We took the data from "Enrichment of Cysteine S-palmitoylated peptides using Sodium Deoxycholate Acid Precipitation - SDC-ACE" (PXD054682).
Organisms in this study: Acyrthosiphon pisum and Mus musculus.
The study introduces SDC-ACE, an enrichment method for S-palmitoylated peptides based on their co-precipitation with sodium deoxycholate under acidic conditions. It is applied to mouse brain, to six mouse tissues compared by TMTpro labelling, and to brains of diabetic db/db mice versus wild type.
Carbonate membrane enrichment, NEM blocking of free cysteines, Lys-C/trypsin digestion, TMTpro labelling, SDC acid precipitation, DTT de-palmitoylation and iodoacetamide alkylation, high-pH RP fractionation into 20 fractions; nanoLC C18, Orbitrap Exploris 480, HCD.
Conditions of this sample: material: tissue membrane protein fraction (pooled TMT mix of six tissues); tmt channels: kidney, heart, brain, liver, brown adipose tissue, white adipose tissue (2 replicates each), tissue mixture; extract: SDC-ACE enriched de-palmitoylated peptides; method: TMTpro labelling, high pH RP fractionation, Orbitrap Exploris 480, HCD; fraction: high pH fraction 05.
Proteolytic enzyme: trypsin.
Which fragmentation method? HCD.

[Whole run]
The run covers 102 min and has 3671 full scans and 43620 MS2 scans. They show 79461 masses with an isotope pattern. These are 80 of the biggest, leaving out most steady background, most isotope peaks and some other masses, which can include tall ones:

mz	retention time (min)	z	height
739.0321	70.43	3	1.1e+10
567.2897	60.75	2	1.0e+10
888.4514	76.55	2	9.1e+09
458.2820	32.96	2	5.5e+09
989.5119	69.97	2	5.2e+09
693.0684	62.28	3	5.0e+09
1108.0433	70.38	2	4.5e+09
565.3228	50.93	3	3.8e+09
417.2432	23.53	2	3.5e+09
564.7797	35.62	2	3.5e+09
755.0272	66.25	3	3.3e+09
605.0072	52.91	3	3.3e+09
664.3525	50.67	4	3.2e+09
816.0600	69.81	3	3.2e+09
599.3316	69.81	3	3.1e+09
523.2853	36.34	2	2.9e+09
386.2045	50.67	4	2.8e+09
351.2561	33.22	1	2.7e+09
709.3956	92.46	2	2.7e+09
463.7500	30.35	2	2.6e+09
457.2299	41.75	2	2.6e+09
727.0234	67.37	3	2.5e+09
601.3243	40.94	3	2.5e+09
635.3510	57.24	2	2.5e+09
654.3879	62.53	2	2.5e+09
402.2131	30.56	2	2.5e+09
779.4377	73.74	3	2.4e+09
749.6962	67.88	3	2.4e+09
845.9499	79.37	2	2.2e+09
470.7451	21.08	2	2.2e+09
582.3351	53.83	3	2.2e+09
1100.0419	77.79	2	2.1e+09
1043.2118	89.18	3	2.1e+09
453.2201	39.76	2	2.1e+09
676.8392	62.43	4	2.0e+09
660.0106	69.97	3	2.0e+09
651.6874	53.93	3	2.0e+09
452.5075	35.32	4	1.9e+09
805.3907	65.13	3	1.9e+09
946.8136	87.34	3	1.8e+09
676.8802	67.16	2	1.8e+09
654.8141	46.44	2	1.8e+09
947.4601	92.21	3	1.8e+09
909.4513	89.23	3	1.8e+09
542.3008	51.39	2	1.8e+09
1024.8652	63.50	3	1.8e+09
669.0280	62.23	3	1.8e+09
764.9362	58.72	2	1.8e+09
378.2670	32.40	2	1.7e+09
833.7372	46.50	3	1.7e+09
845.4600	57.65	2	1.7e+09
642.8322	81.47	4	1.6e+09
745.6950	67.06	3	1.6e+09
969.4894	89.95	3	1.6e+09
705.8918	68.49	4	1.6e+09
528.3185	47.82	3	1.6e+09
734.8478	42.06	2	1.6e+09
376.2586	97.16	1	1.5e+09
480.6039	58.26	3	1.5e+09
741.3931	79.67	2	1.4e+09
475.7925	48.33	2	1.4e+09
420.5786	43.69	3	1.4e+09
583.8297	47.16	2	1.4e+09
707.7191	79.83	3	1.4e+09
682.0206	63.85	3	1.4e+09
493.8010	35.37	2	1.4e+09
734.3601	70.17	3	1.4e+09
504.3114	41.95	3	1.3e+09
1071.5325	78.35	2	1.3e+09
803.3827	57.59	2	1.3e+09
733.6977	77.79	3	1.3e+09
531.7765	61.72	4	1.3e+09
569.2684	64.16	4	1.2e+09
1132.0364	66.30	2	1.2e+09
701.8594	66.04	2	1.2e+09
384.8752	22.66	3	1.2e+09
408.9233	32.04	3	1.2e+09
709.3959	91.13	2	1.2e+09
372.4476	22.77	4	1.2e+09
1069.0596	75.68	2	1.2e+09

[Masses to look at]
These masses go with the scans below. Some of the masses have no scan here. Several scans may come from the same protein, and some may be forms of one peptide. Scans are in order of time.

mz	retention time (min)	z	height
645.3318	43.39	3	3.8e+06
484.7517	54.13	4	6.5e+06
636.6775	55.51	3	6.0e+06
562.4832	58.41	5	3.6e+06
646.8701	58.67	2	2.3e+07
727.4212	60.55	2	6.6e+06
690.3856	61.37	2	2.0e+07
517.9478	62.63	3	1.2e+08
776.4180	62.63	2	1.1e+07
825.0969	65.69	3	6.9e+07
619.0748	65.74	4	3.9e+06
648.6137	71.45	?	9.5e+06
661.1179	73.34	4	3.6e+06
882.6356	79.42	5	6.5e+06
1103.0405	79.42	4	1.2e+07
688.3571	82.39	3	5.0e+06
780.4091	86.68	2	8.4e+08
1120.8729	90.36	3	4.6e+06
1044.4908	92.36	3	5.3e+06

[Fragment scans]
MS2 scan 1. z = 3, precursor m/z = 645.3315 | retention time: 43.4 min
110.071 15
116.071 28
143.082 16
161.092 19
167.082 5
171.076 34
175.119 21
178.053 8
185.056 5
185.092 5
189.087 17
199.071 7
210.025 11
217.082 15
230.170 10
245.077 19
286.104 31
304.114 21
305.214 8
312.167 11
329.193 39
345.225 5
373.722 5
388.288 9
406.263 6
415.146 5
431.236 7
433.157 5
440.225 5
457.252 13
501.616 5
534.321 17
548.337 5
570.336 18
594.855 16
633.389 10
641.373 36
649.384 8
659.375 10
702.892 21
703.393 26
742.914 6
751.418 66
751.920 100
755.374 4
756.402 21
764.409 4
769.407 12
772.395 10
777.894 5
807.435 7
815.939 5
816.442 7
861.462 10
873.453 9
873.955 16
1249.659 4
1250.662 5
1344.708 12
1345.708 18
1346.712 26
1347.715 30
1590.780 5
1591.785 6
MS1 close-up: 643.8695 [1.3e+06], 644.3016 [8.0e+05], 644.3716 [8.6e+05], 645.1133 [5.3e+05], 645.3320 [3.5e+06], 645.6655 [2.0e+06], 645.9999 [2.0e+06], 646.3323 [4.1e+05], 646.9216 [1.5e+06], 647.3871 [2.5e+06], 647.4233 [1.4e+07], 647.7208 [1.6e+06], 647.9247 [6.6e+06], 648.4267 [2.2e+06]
Fragment annotation: y1 +R (175.119), y3 +PG (329.193), y4 +Q (457.252), y5 +L (570.336), y6 +A (641.373), y7 +D (756.402), y8^2 +K[TMTpro] (594.855), y9^2 +E (659.375), y10^2 +S (702.892), y11^2 +P (751.418), y12^2 +E (815.939), y13^2 +D (873.453), b2 +ST (189.087), b3 +D (304.114), b4 +E (433.157), y3-NH3 (312.167), y4-NH3 (440.225), b2-H2O (171.076), b3-H2O (286.104), b4-H2O (415.146), a2 (161.092), PS-H2O internal (167.082), PS internal (185.092), TD-H2O internal (199.071), TD internal (217.082), DE internal (245.077), K[TMTpro]D internal (548.337), SEK[TMTpro] internal (649.384), SEK[TMTpro]D internal (764.409), PSEK[TMTpro]D internal (861.462), cleaved tag (305.214), y10^2 isotope (703.393), y11^2 isotope (751.920), y12^2 isotope (816.442), y13^2 isotope (873.955)
Candidate: STDEPSEK[TMTpro]DALQPGR (confidence 99%)
From: Fructose-1,6-bisphosphatase 1 (Fbp1, Q9QXD6)

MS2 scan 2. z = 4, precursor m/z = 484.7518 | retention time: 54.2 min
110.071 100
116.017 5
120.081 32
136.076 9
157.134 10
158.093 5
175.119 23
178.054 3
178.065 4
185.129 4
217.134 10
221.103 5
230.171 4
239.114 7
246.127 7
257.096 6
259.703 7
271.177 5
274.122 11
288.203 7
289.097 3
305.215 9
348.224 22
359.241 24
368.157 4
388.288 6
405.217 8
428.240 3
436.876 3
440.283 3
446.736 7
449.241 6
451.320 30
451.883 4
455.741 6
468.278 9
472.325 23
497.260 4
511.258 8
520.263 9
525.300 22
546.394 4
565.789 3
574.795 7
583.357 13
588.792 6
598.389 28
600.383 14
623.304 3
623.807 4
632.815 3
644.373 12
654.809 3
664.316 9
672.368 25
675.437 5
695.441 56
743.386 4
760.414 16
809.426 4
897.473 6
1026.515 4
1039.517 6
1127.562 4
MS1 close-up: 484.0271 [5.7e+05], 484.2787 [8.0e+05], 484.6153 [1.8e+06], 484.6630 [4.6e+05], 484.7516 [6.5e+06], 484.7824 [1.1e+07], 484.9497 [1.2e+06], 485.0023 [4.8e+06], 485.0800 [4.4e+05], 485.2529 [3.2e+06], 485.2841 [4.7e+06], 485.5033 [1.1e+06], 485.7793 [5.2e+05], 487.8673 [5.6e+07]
Fragment annotation: y1 +R (175.119), y2 +L (288.203), y3 +A (359.241), y4 +L (472.325), y5 +Q (600.383), y6 +C[Carbamidomethyl] (760.414), y7 +H (897.473), y7^2 (449.241), y8 +E (1026.515), y9 +T (1127.562), y10^2 +H (632.815), b1 +[TMTpro]-Y (468.278), b2 +G (525.300), b3 +F (672.368), b4 +H (809.426), b4^2 (405.217), b5^2 +T (455.741), b6 +E (1039.517), b6^2 (520.263), b7^2 +H (588.792), y1-NH3 (158.093), y2-NH3 (271.177), y5-NH3 (583.357), y6-NH3 (743.386), y10-H2O^2 (623.807), b5-H2O^2 (446.736), b6-H2O^2 (511.258), a1 (440.283), a3 (644.373), LA-CO internal (157.134), LA internal (185.129), HT-H2O internal (221.103), HT internal (239.114), C[Carbamidomethyl]Q internal (289.097), HTE internal (368.157), immonium H (110.071), immonium F (120.081), immonium Y (136.076), cleaved tag (305.215)
Candidate: [TMTpro]-YGFHTEHC[Carbamidomethyl]QLALR (confidence 99%)
From: Putative ATP-dependent RNA helicase DHX57 (Dhx57, Q6P5D3)

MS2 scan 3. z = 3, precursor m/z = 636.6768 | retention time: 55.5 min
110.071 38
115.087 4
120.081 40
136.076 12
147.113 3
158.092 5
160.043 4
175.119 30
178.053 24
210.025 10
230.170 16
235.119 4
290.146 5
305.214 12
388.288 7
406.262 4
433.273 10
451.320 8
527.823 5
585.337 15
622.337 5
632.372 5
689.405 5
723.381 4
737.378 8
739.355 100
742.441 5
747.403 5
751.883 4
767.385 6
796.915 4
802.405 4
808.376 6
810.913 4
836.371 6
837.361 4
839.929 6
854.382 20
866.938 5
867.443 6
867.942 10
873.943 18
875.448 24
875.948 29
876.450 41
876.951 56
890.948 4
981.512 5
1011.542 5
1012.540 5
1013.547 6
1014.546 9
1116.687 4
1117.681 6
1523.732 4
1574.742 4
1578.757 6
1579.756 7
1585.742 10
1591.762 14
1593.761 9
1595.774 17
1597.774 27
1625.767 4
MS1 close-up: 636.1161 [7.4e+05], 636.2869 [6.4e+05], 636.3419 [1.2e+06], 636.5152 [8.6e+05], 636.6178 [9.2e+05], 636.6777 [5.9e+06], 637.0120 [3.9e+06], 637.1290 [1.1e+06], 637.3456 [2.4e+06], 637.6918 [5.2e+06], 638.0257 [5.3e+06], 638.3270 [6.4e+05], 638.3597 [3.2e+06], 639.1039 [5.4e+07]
Fragment annotation: y1 +R (175.119), y6 (739.355), y7 +N[Deamidated] (854.382), y10^2 +SEK[TMTpro] (751.883), b1 +[TMTpro]-T (406.262), b3 +SE (622.337), b4^2 +K[TMTpro] (527.823), b5^2 +N[Deamidated] (585.337), b8^2 +GSC[Carbamidomethyl] (737.378), b9^2 +F (810.913), y1-NH3 (158.092), y7-H2O (836.371), y7-NH3 (837.361), b9-NH3^2 (802.405), immonium F (120.081), cleaved tag (305.214)
Candidate: [TMTpro]-TSEK[TMTpro]N[Deamidated]GSC[Carbamidomethyl]FLR (confidence 99%)
From: Probable phospholipid-transporting ATPase IIA (Atp9a, O70228)

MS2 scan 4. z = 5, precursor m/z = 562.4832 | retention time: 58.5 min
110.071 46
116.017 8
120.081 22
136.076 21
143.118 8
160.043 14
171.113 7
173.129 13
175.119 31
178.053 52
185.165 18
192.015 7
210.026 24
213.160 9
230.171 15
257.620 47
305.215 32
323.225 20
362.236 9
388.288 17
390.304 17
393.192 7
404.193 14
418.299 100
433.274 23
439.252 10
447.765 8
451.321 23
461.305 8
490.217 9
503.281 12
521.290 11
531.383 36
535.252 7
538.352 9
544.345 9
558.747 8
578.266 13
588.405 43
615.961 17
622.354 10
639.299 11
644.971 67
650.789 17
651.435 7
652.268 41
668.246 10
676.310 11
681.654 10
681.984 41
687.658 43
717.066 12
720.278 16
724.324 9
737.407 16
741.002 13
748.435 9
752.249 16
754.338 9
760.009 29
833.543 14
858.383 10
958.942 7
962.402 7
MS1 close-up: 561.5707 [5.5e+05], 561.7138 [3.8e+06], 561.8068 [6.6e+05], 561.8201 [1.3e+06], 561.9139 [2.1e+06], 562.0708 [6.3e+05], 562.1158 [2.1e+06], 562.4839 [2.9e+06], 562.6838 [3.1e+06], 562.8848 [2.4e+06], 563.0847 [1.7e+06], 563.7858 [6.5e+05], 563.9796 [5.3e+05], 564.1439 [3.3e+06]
Fragment annotation: y1 +R (175.119), y3 +SM (393.192), y6^2 +REE (404.193), y8^2 +GD (490.217), y9^2 +H (558.747), y11^2 +PS (650.789), y12^2 +F (724.324), y13^3 +R (535.252), y14^3 +E (578.266), y15^3 +I (615.961), y16^3 +S (644.971), y17^3 +Q (687.658), y18^3 +C[Carbamidomethyl] (741.002), y19^3 +G (760.009), b1 +[TMTpro]-L (418.299), b2 +L (531.383), b3 +G (588.405), b4 +C[Carbamidomethyl] (748.435), y8-NH3 (962.402), y14-NH3^2 (858.383), a1 (390.304), LG-CO internal (143.118), LG internal (171.113), immonium H (110.071), immonium F (120.081), cleaved tag (305.215)
Candidate: [TMTpro]-LLGC[Carbamidomethyl]QSIERFPSHGDREESMR (confidence 99%)
From: Protein ELYS (Ahctf1, Q8CJF7)

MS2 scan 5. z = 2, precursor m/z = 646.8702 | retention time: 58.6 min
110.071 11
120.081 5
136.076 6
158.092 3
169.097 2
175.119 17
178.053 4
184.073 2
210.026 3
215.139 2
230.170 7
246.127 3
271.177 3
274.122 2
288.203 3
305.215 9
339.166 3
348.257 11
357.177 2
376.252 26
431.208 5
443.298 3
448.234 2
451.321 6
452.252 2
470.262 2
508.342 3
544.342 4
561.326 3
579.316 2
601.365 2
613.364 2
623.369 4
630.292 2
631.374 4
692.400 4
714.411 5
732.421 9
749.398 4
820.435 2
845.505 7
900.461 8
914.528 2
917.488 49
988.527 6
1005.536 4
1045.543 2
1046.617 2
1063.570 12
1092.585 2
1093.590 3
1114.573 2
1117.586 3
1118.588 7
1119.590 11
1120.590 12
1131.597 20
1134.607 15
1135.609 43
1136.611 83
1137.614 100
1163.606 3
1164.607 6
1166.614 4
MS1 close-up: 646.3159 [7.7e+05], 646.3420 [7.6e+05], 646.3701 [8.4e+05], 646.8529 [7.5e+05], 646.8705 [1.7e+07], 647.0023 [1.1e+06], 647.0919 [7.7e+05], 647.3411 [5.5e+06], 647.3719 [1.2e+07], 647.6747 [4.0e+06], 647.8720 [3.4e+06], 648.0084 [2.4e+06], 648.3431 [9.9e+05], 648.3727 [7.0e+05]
Fragment annotation: y1 +R (175.119), y2 +L (288.203), y3 +C[Carbamidomethyl] (448.234), y6 +STL (749.398), y7 +A (820.435), y8 +P (917.488), b1 +[TMTpro]-A (376.252), b3 +PA (544.342), b4 +S (631.374), b5 +T (732.421), b6 +L (845.505), b7 +C[Carbamidomethyl] (1005.536), y1-NH3 (158.092), y2-NH3 (271.177), y3-NH3 (431.208), y8-NH3 (900.461), b4-H2O (613.364), b5-H2O (714.411), a1 (348.257), PAST internal (357.177), PASTL internal (470.262), PASTLC[Carbamidomethyl] internal (630.292), cleaved tag (305.215)
Candidate: [TMTpro]-APASTLC[Carbamidomethyl]LR (confidence 99%)
From: F-box/WD repeat-containing protein 11 (Fbxw11, Q5SRY7)

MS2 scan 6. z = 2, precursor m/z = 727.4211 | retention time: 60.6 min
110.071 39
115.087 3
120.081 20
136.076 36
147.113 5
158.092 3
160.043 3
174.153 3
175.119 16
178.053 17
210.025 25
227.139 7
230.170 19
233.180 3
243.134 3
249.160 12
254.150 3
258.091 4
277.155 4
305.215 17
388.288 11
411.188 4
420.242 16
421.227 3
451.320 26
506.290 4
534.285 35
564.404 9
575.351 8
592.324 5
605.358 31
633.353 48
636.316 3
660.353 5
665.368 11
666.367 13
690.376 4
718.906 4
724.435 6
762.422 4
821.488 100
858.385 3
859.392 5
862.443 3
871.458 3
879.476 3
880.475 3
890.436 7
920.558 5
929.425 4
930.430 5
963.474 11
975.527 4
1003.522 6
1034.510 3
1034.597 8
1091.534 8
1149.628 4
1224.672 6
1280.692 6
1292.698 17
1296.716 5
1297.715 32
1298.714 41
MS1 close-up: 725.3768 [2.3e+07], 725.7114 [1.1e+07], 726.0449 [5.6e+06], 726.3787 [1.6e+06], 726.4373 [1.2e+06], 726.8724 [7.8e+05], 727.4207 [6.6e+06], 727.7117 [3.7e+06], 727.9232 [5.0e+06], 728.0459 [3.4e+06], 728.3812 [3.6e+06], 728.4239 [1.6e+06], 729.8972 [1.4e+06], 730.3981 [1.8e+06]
Fragment annotation: y1 +K[TMTpro] (451.320), y2 +L (564.404), y3 +C[Carbamidomethyl] (724.435), y4 +P (821.488), y5 +V (920.558), y6 +N (1034.597), b1 +[TMTpro]-D (420.242), b2 +N (534.285), b3 +V (633.353), b5 +PC[Carbamidomethyl] (890.436), b6 +L (1003.522), a2 (506.290), a3 (605.358), a5 (862.443), a6 (975.527), p-NH3^2 (718.906), cleaved tag (305.215)
Candidate: [TMTpro]-DNVPC[Carbamidomethyl]LK[TMTpro] (confidence 99%)
From: Syntaxin-binding protein 5 (Stxbp5, Q8K400)

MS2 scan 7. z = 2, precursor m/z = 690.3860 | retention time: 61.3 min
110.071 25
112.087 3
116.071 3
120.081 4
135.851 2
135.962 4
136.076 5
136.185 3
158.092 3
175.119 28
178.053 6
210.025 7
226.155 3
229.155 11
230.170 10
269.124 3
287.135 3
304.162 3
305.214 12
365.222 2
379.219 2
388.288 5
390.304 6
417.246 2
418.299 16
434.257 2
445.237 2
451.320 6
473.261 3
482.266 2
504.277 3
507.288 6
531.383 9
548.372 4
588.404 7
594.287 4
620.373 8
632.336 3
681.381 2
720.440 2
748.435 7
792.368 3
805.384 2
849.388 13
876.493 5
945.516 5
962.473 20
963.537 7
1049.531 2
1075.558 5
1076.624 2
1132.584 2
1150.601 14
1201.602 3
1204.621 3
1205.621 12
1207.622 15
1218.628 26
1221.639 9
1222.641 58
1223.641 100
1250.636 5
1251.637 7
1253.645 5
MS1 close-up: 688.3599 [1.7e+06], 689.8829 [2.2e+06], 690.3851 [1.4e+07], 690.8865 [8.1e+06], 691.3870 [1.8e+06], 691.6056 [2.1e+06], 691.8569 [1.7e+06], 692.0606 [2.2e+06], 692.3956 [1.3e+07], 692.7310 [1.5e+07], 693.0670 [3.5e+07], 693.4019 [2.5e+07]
Relative to scan 4, the neutral mass is about 1428.62 Da lighter. Recurring here: that scan's b1, b2, b3, b4 and y1.
Fragment annotation: y1 +R (175.119), y2 +E (304.162), y3 +I (417.246), y4 +S (504.277), y5 +Q (632.336), y6 +C[Carbamidomethyl] (792.368), y7 +G (849.388), y8 +L (962.473), b1 +[TMTpro]-L (418.299), b2 +L (531.383), b3 +G (588.404), b4 +C[Carbamidomethyl] (748.435), b5 +Q (876.493), y1-NH3 (158.092), y2-NH3 (287.135), b6-H2O (945.516), a1 (390.304), a4 (720.440), p-H2O^2 (681.381), immonium R-NH3 (112.087), cleaved tag (305.214)
Candidate: [TMTpro]-LLGC[Carbamidomethyl]QSIER (confidence 99%)
From: Protein ELYS (Ahctf1, Q8CJF7)

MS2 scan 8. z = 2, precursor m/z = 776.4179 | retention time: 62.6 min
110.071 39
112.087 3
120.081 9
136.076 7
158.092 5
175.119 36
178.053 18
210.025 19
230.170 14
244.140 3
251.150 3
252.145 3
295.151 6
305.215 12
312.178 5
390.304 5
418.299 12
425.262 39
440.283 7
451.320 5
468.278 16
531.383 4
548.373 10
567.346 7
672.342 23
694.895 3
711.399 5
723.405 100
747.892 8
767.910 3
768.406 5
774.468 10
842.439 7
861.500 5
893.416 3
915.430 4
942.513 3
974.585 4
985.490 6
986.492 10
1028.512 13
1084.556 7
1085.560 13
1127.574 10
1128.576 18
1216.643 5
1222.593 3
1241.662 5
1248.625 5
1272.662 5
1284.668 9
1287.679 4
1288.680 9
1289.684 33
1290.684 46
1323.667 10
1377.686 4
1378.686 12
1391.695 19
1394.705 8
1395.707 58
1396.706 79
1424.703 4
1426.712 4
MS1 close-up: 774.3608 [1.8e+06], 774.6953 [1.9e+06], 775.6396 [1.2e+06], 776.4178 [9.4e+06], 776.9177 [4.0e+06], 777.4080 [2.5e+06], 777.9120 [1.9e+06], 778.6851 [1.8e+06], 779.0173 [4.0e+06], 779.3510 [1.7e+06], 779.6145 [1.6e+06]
Fragment annotation: y1 +R (175.119), y2 +H (312.178), y3 +I (425.262), y9 (985.490), y10 +V (1084.556), b1 +[TMTpro]-Y (468.278), b2 +V (567.346), b4 +GS (711.399), b5 +M (842.439), b8 +VAD (1127.574), y1-NH3 (158.092), y2-NH3 (295.151), a1 (440.283), p-NH3^2 (767.910), immonium H (110.071), immonium R-NH3 (112.087), immonium Y (136.076), cleaved tag (305.215), p-NH3^2 isotope (768.406)
Candidate: [TMTpro]-YVGSMVADIHR (confidence 99%)
From: Fructose-1,6-bisphosphatase 1 (Fbp1, Q9QXD6)

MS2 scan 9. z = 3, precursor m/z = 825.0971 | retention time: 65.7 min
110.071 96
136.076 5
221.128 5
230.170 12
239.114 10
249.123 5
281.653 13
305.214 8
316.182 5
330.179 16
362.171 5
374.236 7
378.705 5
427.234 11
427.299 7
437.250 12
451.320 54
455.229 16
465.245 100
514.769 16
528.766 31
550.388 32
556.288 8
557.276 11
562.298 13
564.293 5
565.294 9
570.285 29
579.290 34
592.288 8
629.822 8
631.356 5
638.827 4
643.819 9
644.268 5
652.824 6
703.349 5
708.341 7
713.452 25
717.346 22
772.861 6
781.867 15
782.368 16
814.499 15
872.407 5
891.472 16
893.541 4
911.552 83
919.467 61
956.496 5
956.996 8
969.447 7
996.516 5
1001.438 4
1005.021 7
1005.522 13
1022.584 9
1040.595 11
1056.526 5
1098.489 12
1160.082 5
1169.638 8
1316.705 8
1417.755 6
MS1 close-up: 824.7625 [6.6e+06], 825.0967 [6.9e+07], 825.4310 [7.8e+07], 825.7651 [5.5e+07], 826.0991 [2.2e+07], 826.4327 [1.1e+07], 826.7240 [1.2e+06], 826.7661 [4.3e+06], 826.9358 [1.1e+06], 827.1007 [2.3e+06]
Fragment annotation: y1 +K[TMTpro] (451.320), y2 +V (550.388), y3 +Y (713.452), y4 +T (814.499), y5 +P (911.552), y6 +E (1040.595), y7 +E (1169.638), y8 +F (1316.705), y9 +T (1417.755), y13^2 (956.496), y14^2 +P (1005.021), b1 +[TMTpro]-C[Carbamidomethyl] (465.245), b2 +P (562.298), b5 +PPY (919.467), b6 +H (1056.526), b6^2 (528.766), b7^2 +T (579.290), b8^2 +F (652.824), b9^2 +E (717.346), b10^2 +E (781.867), y5-H2O (893.541), y6-H2O (1022.584), y14-NH3^2 (996.516), b7-H2O^2 (570.285), b8-H2O^2 (643.819), b9-H2O^2 (708.341), b10-H2O^2 (772.861), a1 (437.250), a3 (631.356), a5 (891.472), TF-CO internal (221.128), HT internal (239.114), TF internal (249.123), PTY internal (362.171), PPPY internal (455.229), PPPYH internal (592.288), immonium H (110.071), immonium Y (136.076), cleaved tag (305.214), b10^2 isotope (782.368), y13^2 isotope (956.996), y14^2 isotope (1005.522)
Candidate: [TMTpro]-C[Carbamidomethyl]PPPYHTFEEPTYVK[TMTpro] (confidence 99%)
From: Cytochrome c oxidase subunit 1 (COX1, A0A075DCV7)

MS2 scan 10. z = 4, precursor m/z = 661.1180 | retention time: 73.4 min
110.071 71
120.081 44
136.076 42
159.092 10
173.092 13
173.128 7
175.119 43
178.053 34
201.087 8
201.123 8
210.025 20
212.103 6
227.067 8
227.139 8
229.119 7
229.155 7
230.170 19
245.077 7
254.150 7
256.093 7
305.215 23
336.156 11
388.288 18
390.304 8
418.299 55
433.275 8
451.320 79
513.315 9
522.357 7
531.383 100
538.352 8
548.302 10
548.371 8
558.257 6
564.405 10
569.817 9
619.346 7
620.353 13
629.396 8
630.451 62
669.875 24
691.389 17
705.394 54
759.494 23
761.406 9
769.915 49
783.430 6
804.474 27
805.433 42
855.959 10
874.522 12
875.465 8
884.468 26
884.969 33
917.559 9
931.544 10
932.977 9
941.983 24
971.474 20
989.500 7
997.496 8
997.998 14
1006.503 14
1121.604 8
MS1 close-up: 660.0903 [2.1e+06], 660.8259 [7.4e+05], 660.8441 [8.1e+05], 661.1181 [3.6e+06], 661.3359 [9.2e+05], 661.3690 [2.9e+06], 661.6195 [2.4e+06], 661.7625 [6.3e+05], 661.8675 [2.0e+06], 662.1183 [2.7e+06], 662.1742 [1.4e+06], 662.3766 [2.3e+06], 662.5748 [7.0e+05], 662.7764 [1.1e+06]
Fragment annotation: y1 +R (175.119), y9^2 (569.817), y10^2 +V (619.346), y11^2 +T (669.875), y12^2 +A (705.394), y13^2 +E (769.915), y14^2 +A (805.433), y15^2 +T (855.959), y16^2 +G (884.468), y17^2 +D (941.983), y18^2 +E (1006.503), b1 +[TMTpro]-L (418.299), b2 +L (531.383), b3 +V (630.451), b4 +E (759.494), b5 +D (874.522), b6 +G (931.544), y9-NH3 (1121.604), y13-NH3^2 (761.406), y16-H2O^2 (875.465), y17-H2O^2 (932.977), y18-H2O^2 (997.496), y18-NH3^2 (997.998), a1 (390.304), TA internal (173.092), TV-CO internal (173.128), AE internal (201.087), TV internal (201.123), ED-H2O internal (227.067), VE internal (229.119), ED internal (245.077), immonium H (110.071), cleaved tag (305.215), y16^2 isotope (884.969)
Candidate: [TMTpro]-LLVEDGTAEATVIC[Carbamidomethyl]RNHLVAR (confidence 99%)
From: CST complex subunit CTC1 (Ctc1, Q5SUQ9)

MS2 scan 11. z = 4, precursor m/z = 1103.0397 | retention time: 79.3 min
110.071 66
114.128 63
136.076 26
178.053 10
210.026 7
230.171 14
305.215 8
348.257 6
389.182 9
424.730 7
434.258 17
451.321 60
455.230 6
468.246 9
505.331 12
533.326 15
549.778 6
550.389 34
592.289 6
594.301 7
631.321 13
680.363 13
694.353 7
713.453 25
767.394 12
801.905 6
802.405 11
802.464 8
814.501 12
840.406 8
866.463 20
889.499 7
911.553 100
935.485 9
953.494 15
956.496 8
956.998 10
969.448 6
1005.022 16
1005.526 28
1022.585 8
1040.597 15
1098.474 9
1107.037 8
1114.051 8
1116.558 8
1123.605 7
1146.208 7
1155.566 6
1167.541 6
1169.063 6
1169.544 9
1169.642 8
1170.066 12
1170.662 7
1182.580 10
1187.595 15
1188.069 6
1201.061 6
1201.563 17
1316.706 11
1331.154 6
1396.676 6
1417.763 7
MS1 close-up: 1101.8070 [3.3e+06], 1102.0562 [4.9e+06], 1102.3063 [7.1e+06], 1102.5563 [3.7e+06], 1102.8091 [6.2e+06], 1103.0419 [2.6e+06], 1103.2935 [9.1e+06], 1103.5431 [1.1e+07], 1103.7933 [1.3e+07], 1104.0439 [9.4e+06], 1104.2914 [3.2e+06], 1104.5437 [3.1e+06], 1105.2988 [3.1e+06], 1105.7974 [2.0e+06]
Compared with scan 9, this peptide measures about 1935.86 Da heavier. Recurring here: that scan's y4, y5, y6, y7, y8, y9, y13^2 and y14^2.
Fragment annotation: y1 +K[TMTpro] (451.321), y2 +V (550.389), y3 +Y (713.453), y4 +T (814.501), y5 +P (911.553), y6 +E (1040.597), y7 +E (1169.642), y8 +F (1316.706), y9 +T (1417.763), y13^2 (956.496), y14^2 +P (1005.022), b1 +[TMTpro]-E (434.258), b2 +V (533.326), b3 +M[Oxidation] (680.363), b4 +S (767.394), b5 +V (866.463), b6 +S (953.494), b7 +Y (1116.558), b18^2 (1201.061), y6-H2O (1022.585), b5-CH4SO (802.464), b6-CH4SO (889.499), b6-H2O (935.485), a2 (505.331), PPPY internal (455.230), PPPYH internal (592.289), immonium H (110.071), immonium Y (136.076), cleaved tag (305.215), y13^2 isotope (956.998), y14^2 isotope (1005.526), b18^2 isotope (1201.563)
Candidate: [TMTpro]-EVM[Oxidation]SVSYSSTNLEWLHGC[Carbamidomethyl]PPPYHTFEEPTYVK[TMTpro] (confidence 99%)
From: Cytochrome c oxidase subunit 1 (COX1, A0A075DCV7)

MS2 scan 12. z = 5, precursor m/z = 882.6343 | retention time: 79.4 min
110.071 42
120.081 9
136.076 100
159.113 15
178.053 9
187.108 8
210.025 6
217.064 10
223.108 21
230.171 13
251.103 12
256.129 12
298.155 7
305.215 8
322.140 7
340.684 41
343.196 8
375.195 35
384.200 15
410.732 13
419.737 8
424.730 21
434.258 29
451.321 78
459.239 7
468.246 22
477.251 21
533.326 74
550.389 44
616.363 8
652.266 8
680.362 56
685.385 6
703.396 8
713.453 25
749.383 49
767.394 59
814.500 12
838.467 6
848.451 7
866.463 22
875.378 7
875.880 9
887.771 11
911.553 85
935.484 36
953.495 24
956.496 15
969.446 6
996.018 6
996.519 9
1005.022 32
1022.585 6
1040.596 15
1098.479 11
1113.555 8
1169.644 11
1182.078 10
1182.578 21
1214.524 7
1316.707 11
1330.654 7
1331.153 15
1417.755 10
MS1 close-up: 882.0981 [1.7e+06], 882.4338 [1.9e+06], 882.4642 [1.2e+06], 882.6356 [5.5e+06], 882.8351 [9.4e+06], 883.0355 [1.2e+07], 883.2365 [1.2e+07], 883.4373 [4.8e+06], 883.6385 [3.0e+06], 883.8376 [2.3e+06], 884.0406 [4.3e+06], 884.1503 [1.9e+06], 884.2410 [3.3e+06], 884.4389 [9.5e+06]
Same neutral mass as scan 11, at another charge and at about the same time. The peaks in common include that scan's y4, y5, y6, y7, y8, y9, y13^2 and y14^2.
Fragment annotation: y1 +K[TMTpro] (451.321), y2 +V (550.389), y3 +Y (713.453), y4 +T (814.500), y5 +P (911.553), y6 +E (1040.596), y7 +E (1169.644), y8 +F (1316.707), y9 +T (1417.755), y13^2 (956.496), y14^2 +P (1005.022), y16^2 +GC[Carbamidomethyl] (1113.555), y17^2 +H (1182.078), b1 +[TMTpro]-E (434.258), b2 +V (533.326), b3 +M[Oxidation] (680.362), b4 +S (767.394), b5 +V (866.463), b6 +S (953.495), y6-H2O (1022.585), y14-H2O^2 (996.018), b3-CH4SO (616.363), b4-CH4SO (703.396), b4-H2O (749.383), b5-H2O (848.451), b6-H2O (935.484), a5 (838.467), SV-CO internal (159.113), SV internal (187.108), SY-CO internal (223.108), SY internal (251.103), immonium H (110.071), immonium F (120.081), immonium Y (136.076), cleaved tag (305.215), y14-H2O^2 isotope (996.519), y17^2 isotope (1182.578)
Candidate: [TMTpro]-EVM[Oxidation]SVSYSSTNLEWLHGC[Carbamidomethyl]PPPYHTFEEPTYVK[TMTpro] (confidence 99%)
From: Cytochrome c oxidase subunit 1 (COX1, A0A075DCV7)

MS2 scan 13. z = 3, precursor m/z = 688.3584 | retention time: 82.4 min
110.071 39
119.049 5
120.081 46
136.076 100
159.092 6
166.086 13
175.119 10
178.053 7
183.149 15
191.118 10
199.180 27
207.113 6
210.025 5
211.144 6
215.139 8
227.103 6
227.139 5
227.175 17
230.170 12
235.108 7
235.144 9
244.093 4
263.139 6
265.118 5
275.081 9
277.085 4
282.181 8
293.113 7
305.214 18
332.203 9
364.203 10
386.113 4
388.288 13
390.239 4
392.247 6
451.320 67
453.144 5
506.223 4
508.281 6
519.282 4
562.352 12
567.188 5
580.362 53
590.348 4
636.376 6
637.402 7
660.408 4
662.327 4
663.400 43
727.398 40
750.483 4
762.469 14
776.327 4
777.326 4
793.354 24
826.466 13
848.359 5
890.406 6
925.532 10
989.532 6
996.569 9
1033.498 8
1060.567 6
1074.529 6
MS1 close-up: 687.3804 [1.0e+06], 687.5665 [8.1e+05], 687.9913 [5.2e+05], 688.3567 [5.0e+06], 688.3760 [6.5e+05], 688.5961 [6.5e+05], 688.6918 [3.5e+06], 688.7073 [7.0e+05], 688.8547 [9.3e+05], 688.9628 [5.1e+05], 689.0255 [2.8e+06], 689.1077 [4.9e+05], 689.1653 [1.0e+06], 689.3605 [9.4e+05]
Fragment annotation: y1 +K[TMTpro] (451.320), y2 +E (580.362), y3 +M[Oxidation] (727.398), y3^2 (364.203), y4 +V (826.466), y5 +Y (989.532), y6 +A (1060.567), b2 +LL (227.175), b3 +Y (390.239), b4 +E (519.282), b6 +C[Carbamidomethyl]N (793.354), b7 +P (890.406), b9 +IA (1074.529), y2-H2O (562.352), y3-CH4SO (663.400), y3-CH4SO^2 (332.203), y4-CH4SO (762.469), y5-CH4SO (925.532), y6-CH4SO (996.569), b6-NH3 (776.327), a2 (199.180), PI-CO internal (183.149), AY-CO internal (207.113), PI internal (211.144), AY internal (235.108), YV-CO internal (235.144), YV internal (263.139), YE-CO internal (265.118), C[Carbamidomethyl]N internal (275.081), M[Oxidation]E internal (277.085), PIA internal (282.181), YE internal (293.113), YEC[Carbamidomethyl] internal (453.144), YEC[Carbamidomethyl]N internal (567.188), immonium Y (136.076), cleaved tag (305.214)
Candidate: LLYEC[Carbamidomethyl]NPIAYVM[Oxidation]EK[TMTpro] (confidence 99%)
From: Fructose-1,6-bisphosphatase 1 (Fbp1, Q9QXD6)

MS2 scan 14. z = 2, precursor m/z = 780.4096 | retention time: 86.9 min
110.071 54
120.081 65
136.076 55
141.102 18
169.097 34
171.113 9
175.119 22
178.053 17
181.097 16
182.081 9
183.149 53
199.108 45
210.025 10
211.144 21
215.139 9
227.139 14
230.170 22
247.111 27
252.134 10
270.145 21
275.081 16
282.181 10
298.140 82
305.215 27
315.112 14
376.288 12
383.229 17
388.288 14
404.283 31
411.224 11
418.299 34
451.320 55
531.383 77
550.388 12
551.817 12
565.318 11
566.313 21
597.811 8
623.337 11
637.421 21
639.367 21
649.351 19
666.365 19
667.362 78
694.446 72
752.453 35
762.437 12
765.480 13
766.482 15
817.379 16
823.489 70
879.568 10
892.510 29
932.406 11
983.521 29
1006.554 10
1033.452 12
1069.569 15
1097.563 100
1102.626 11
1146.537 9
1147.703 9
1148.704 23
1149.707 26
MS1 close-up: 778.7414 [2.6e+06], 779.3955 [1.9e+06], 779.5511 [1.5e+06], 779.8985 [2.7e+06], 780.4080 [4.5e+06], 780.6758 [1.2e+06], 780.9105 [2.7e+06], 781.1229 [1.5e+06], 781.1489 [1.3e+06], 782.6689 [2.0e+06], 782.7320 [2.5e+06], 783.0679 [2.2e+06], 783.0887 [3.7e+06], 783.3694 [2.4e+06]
Fragment annotation: y1 +Y (182.081), b1 +[TMTpro]-L (418.299), b2 +L (531.383), b3 +Y (694.446), b4 +E (823.489), b5 +C[Carbamidomethyl] (983.521), b6 +N (1097.563), a6 (1069.569), PIA internal (282.181), immonium Y (136.076), cleaved tag (305.215)
Candidate: [TMTpro]-LLYEC[Carbamidomethyl]NPIAY (confidence 99%)
From: Fructose-1,6-bisphosphatase 1 (Fbp1, Q9QXD6)

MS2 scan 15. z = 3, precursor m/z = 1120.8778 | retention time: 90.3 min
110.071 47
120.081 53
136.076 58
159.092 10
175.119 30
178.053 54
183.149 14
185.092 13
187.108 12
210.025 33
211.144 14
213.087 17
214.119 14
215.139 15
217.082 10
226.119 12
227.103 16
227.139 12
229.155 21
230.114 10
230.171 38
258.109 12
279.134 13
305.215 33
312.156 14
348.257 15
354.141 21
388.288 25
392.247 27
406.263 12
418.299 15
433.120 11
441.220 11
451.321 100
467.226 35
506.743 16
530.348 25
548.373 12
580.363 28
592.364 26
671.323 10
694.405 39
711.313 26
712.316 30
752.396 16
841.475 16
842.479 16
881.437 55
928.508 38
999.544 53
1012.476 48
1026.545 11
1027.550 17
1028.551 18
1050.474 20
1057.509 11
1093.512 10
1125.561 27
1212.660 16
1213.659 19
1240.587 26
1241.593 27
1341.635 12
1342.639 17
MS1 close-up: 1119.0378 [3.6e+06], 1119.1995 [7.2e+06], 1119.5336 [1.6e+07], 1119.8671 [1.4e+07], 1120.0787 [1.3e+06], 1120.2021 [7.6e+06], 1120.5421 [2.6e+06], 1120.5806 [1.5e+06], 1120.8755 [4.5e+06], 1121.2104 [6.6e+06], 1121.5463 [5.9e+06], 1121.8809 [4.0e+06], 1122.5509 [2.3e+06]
Fragment annotation: y1 +K[TMTpro] (451.321), y2 +E (580.363), y3 +N (694.405), y4 +F (841.475), y5 +S (928.508), y6 +A (999.544), y8 +NV (1212.660), b1 +[TMTpro]-T (406.263), b3 +SV (592.364), b4 +C[Carbamidomethyl] (752.396), b5 +E (881.437), b6 +M (1012.476), b7 +L (1125.561), b8 +D (1240.587), b9 +T (1341.635), SV internal (187.108), VN internal (214.119), TL internal (215.139), DT internal (217.082), SDDD internal (433.120), immonium F (120.081), immonium Y (136.076), cleaved tag (305.215), y4 isotope (842.479), y8 isotope (1213.659), b8 isotope (1241.593), b9 isotope (1342.639)
Candidate: [TMTpro]-TSVC[Carbamidomethyl]EMLDTLSDDDYVNVASFNEK[TMTpro] (confidence 99%)
From: Voltage-dependent calcium channel subunit alpha-2/delta-2 (Cacna2d2, Q6PHS9)

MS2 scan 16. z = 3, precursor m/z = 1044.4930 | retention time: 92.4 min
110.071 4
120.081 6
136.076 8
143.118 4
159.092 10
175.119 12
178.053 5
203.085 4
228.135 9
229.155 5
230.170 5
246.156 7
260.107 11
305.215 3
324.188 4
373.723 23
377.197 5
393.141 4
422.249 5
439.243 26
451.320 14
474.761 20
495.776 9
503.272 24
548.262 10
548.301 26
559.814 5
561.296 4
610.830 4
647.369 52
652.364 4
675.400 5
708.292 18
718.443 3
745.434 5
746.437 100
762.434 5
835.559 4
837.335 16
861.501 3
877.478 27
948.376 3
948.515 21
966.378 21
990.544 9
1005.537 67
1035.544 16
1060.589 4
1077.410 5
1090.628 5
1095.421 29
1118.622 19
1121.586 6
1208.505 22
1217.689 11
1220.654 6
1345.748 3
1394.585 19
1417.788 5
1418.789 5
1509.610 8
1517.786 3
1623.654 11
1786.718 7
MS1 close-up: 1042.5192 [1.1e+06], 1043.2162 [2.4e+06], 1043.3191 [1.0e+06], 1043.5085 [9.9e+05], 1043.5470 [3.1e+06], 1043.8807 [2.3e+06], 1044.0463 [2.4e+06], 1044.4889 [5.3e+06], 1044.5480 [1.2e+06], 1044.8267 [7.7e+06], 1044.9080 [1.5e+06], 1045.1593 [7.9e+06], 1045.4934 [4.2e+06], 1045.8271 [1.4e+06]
Fragment annotation: y1 +R (175.119), y2 +A (246.156), y3 +M (377.197), y5 +GN (548.262), y6 +C[Carbamidomethyl] (708.292), y7 +E (837.335), y8 +E (966.378), y9 +E (1095.421), y10 +L (1208.505), y11 +W (1394.585), y12 +D (1509.610), y13 +N (1623.654), y14 +Y (1786.718), b3 +[TMTpro]-GAD (548.301), b4 +V (647.369), b5 +V (746.437), b6 +M (877.478), b7 +A (948.515), b8 +G (1005.537), b9 +I (1118.622), b10 +V (1217.689), b11 +Q (1345.748), y8-H2O (948.376), y9-H2O (1077.410), a5 (718.443), a9 (1090.628), MA internal (203.085), VQ internal (228.135), MAG internal (260.107), YND internal (393.141), immonium Y (136.076), immonium W (159.092), cleaved tag (305.215)
Candidate: [TMTpro]-GADVVMAGIVQYNDWLEEEC[Carbamidomethyl]GNMAR (confidence 99%)
From: Probable phospholipid-transporting ATPase IIA (Atp9a, O70228)

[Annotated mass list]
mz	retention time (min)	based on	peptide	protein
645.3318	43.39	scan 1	STDEPSEK[TMTpro]DALQPGR	Fbp1
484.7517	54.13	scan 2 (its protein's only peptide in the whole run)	[TMTpro]-YGFHTEHC[Carbamidomethyl]QLALR	Dhx57 (rests on one peptide)
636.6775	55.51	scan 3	[TMTpro]-TSEK[TMTpro]N[Deamidated]GSC[Carbamidomethyl]FLR	Atp9a
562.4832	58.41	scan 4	[TMTpro]-LLGC[Carbamidomethyl]QSIERFPSHGDREESMR	Ahctf1
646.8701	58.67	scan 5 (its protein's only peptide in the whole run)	[TMTpro]-APASTLC[Carbamidomethyl]LR	Fbxw11 (rests on one peptide)
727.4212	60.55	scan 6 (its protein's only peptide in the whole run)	[TMTpro]-DNVPC[Carbamidomethyl]LK[TMTpro]	Stxbp5 (rests on one peptide)
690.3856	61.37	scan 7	[TMTpro]-LLGC[Carbamidomethyl]QSIER	Ahctf1
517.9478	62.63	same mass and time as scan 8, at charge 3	[TMTpro]-YVGSMVADIHR	Fbp1
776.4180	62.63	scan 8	[TMTpro]-YVGSMVADIHR	Fbp1
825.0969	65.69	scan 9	[TMTpro]-C[Carbamidomethyl]PPPYHTFEEPTYVK[TMTpro]	COX1
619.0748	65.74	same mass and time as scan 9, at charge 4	[TMTpro]-C[Carbamidomethyl]PPPYHTFEEPTYVK[TMTpro]	COX1
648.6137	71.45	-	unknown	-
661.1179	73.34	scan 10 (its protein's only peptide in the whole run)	[TMTpro]-LLVEDGTAEATVIC[Carbamidomethyl]RNHLVAR	Ctc1 (rests on one peptide)
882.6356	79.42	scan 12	[TMTpro]-EVM[Oxidation]SVSYSSTNLEWLHGC[Carbamidomethyl]PPPYHTFEEPTYVK[TMTpro]	COX1
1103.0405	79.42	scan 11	[TMTpro]-EVM[Oxidation]SVSYSSTNLEWLHGC[Carbamidomethyl]PPPYHTFEEPTYVK[TMTpro]	COX1
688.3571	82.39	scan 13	LLYEC[Carbamidomethyl]NPIAYVM[Oxidation]EK[TMTpro]	Fbp1
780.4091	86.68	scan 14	[TMTpro]-LLYEC[Carbamidomethyl]NPIAY	Fbp1
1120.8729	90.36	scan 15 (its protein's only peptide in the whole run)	[TMTpro]-TSVC[Carbamidomethyl]EMLDTLSDDDYVNVASFNEK[TMTpro]	Cacna2d2 (rests on one peptide)
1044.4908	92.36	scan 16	[TMTpro]-GADVVMAGIVQYNDWLEEEC[Carbamidomethyl]GNMAR	Atp9a

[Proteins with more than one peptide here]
- Scans 1, 8, 13 and 14: 4 peptides of Fructose-1,6-bisphosphatase 1 (Fbp1, Q9QXD6). These scans cover residues 144-158, 245-255 and 278-291 of its 338 residues.
- Scans 3 and 16: 2 peptides of Probable phospholipid-transporting ATPase IIA (Atp9a, O70228). These scans cover residues 178-188 and 569-593 of its 1047 residues.
- Scans 4 and 7: 2 peptides of Protein ELYS (Ahctf1, Q8CJF7). These scans cover residues 351-371 of its 2243 residues.
- Scans 9, 11 and 12: 2 peptides of Cytochrome c oxidase subunit 1 (COX1, A0A075DCV7). These scans cover residues 481-512 of its 514 residues.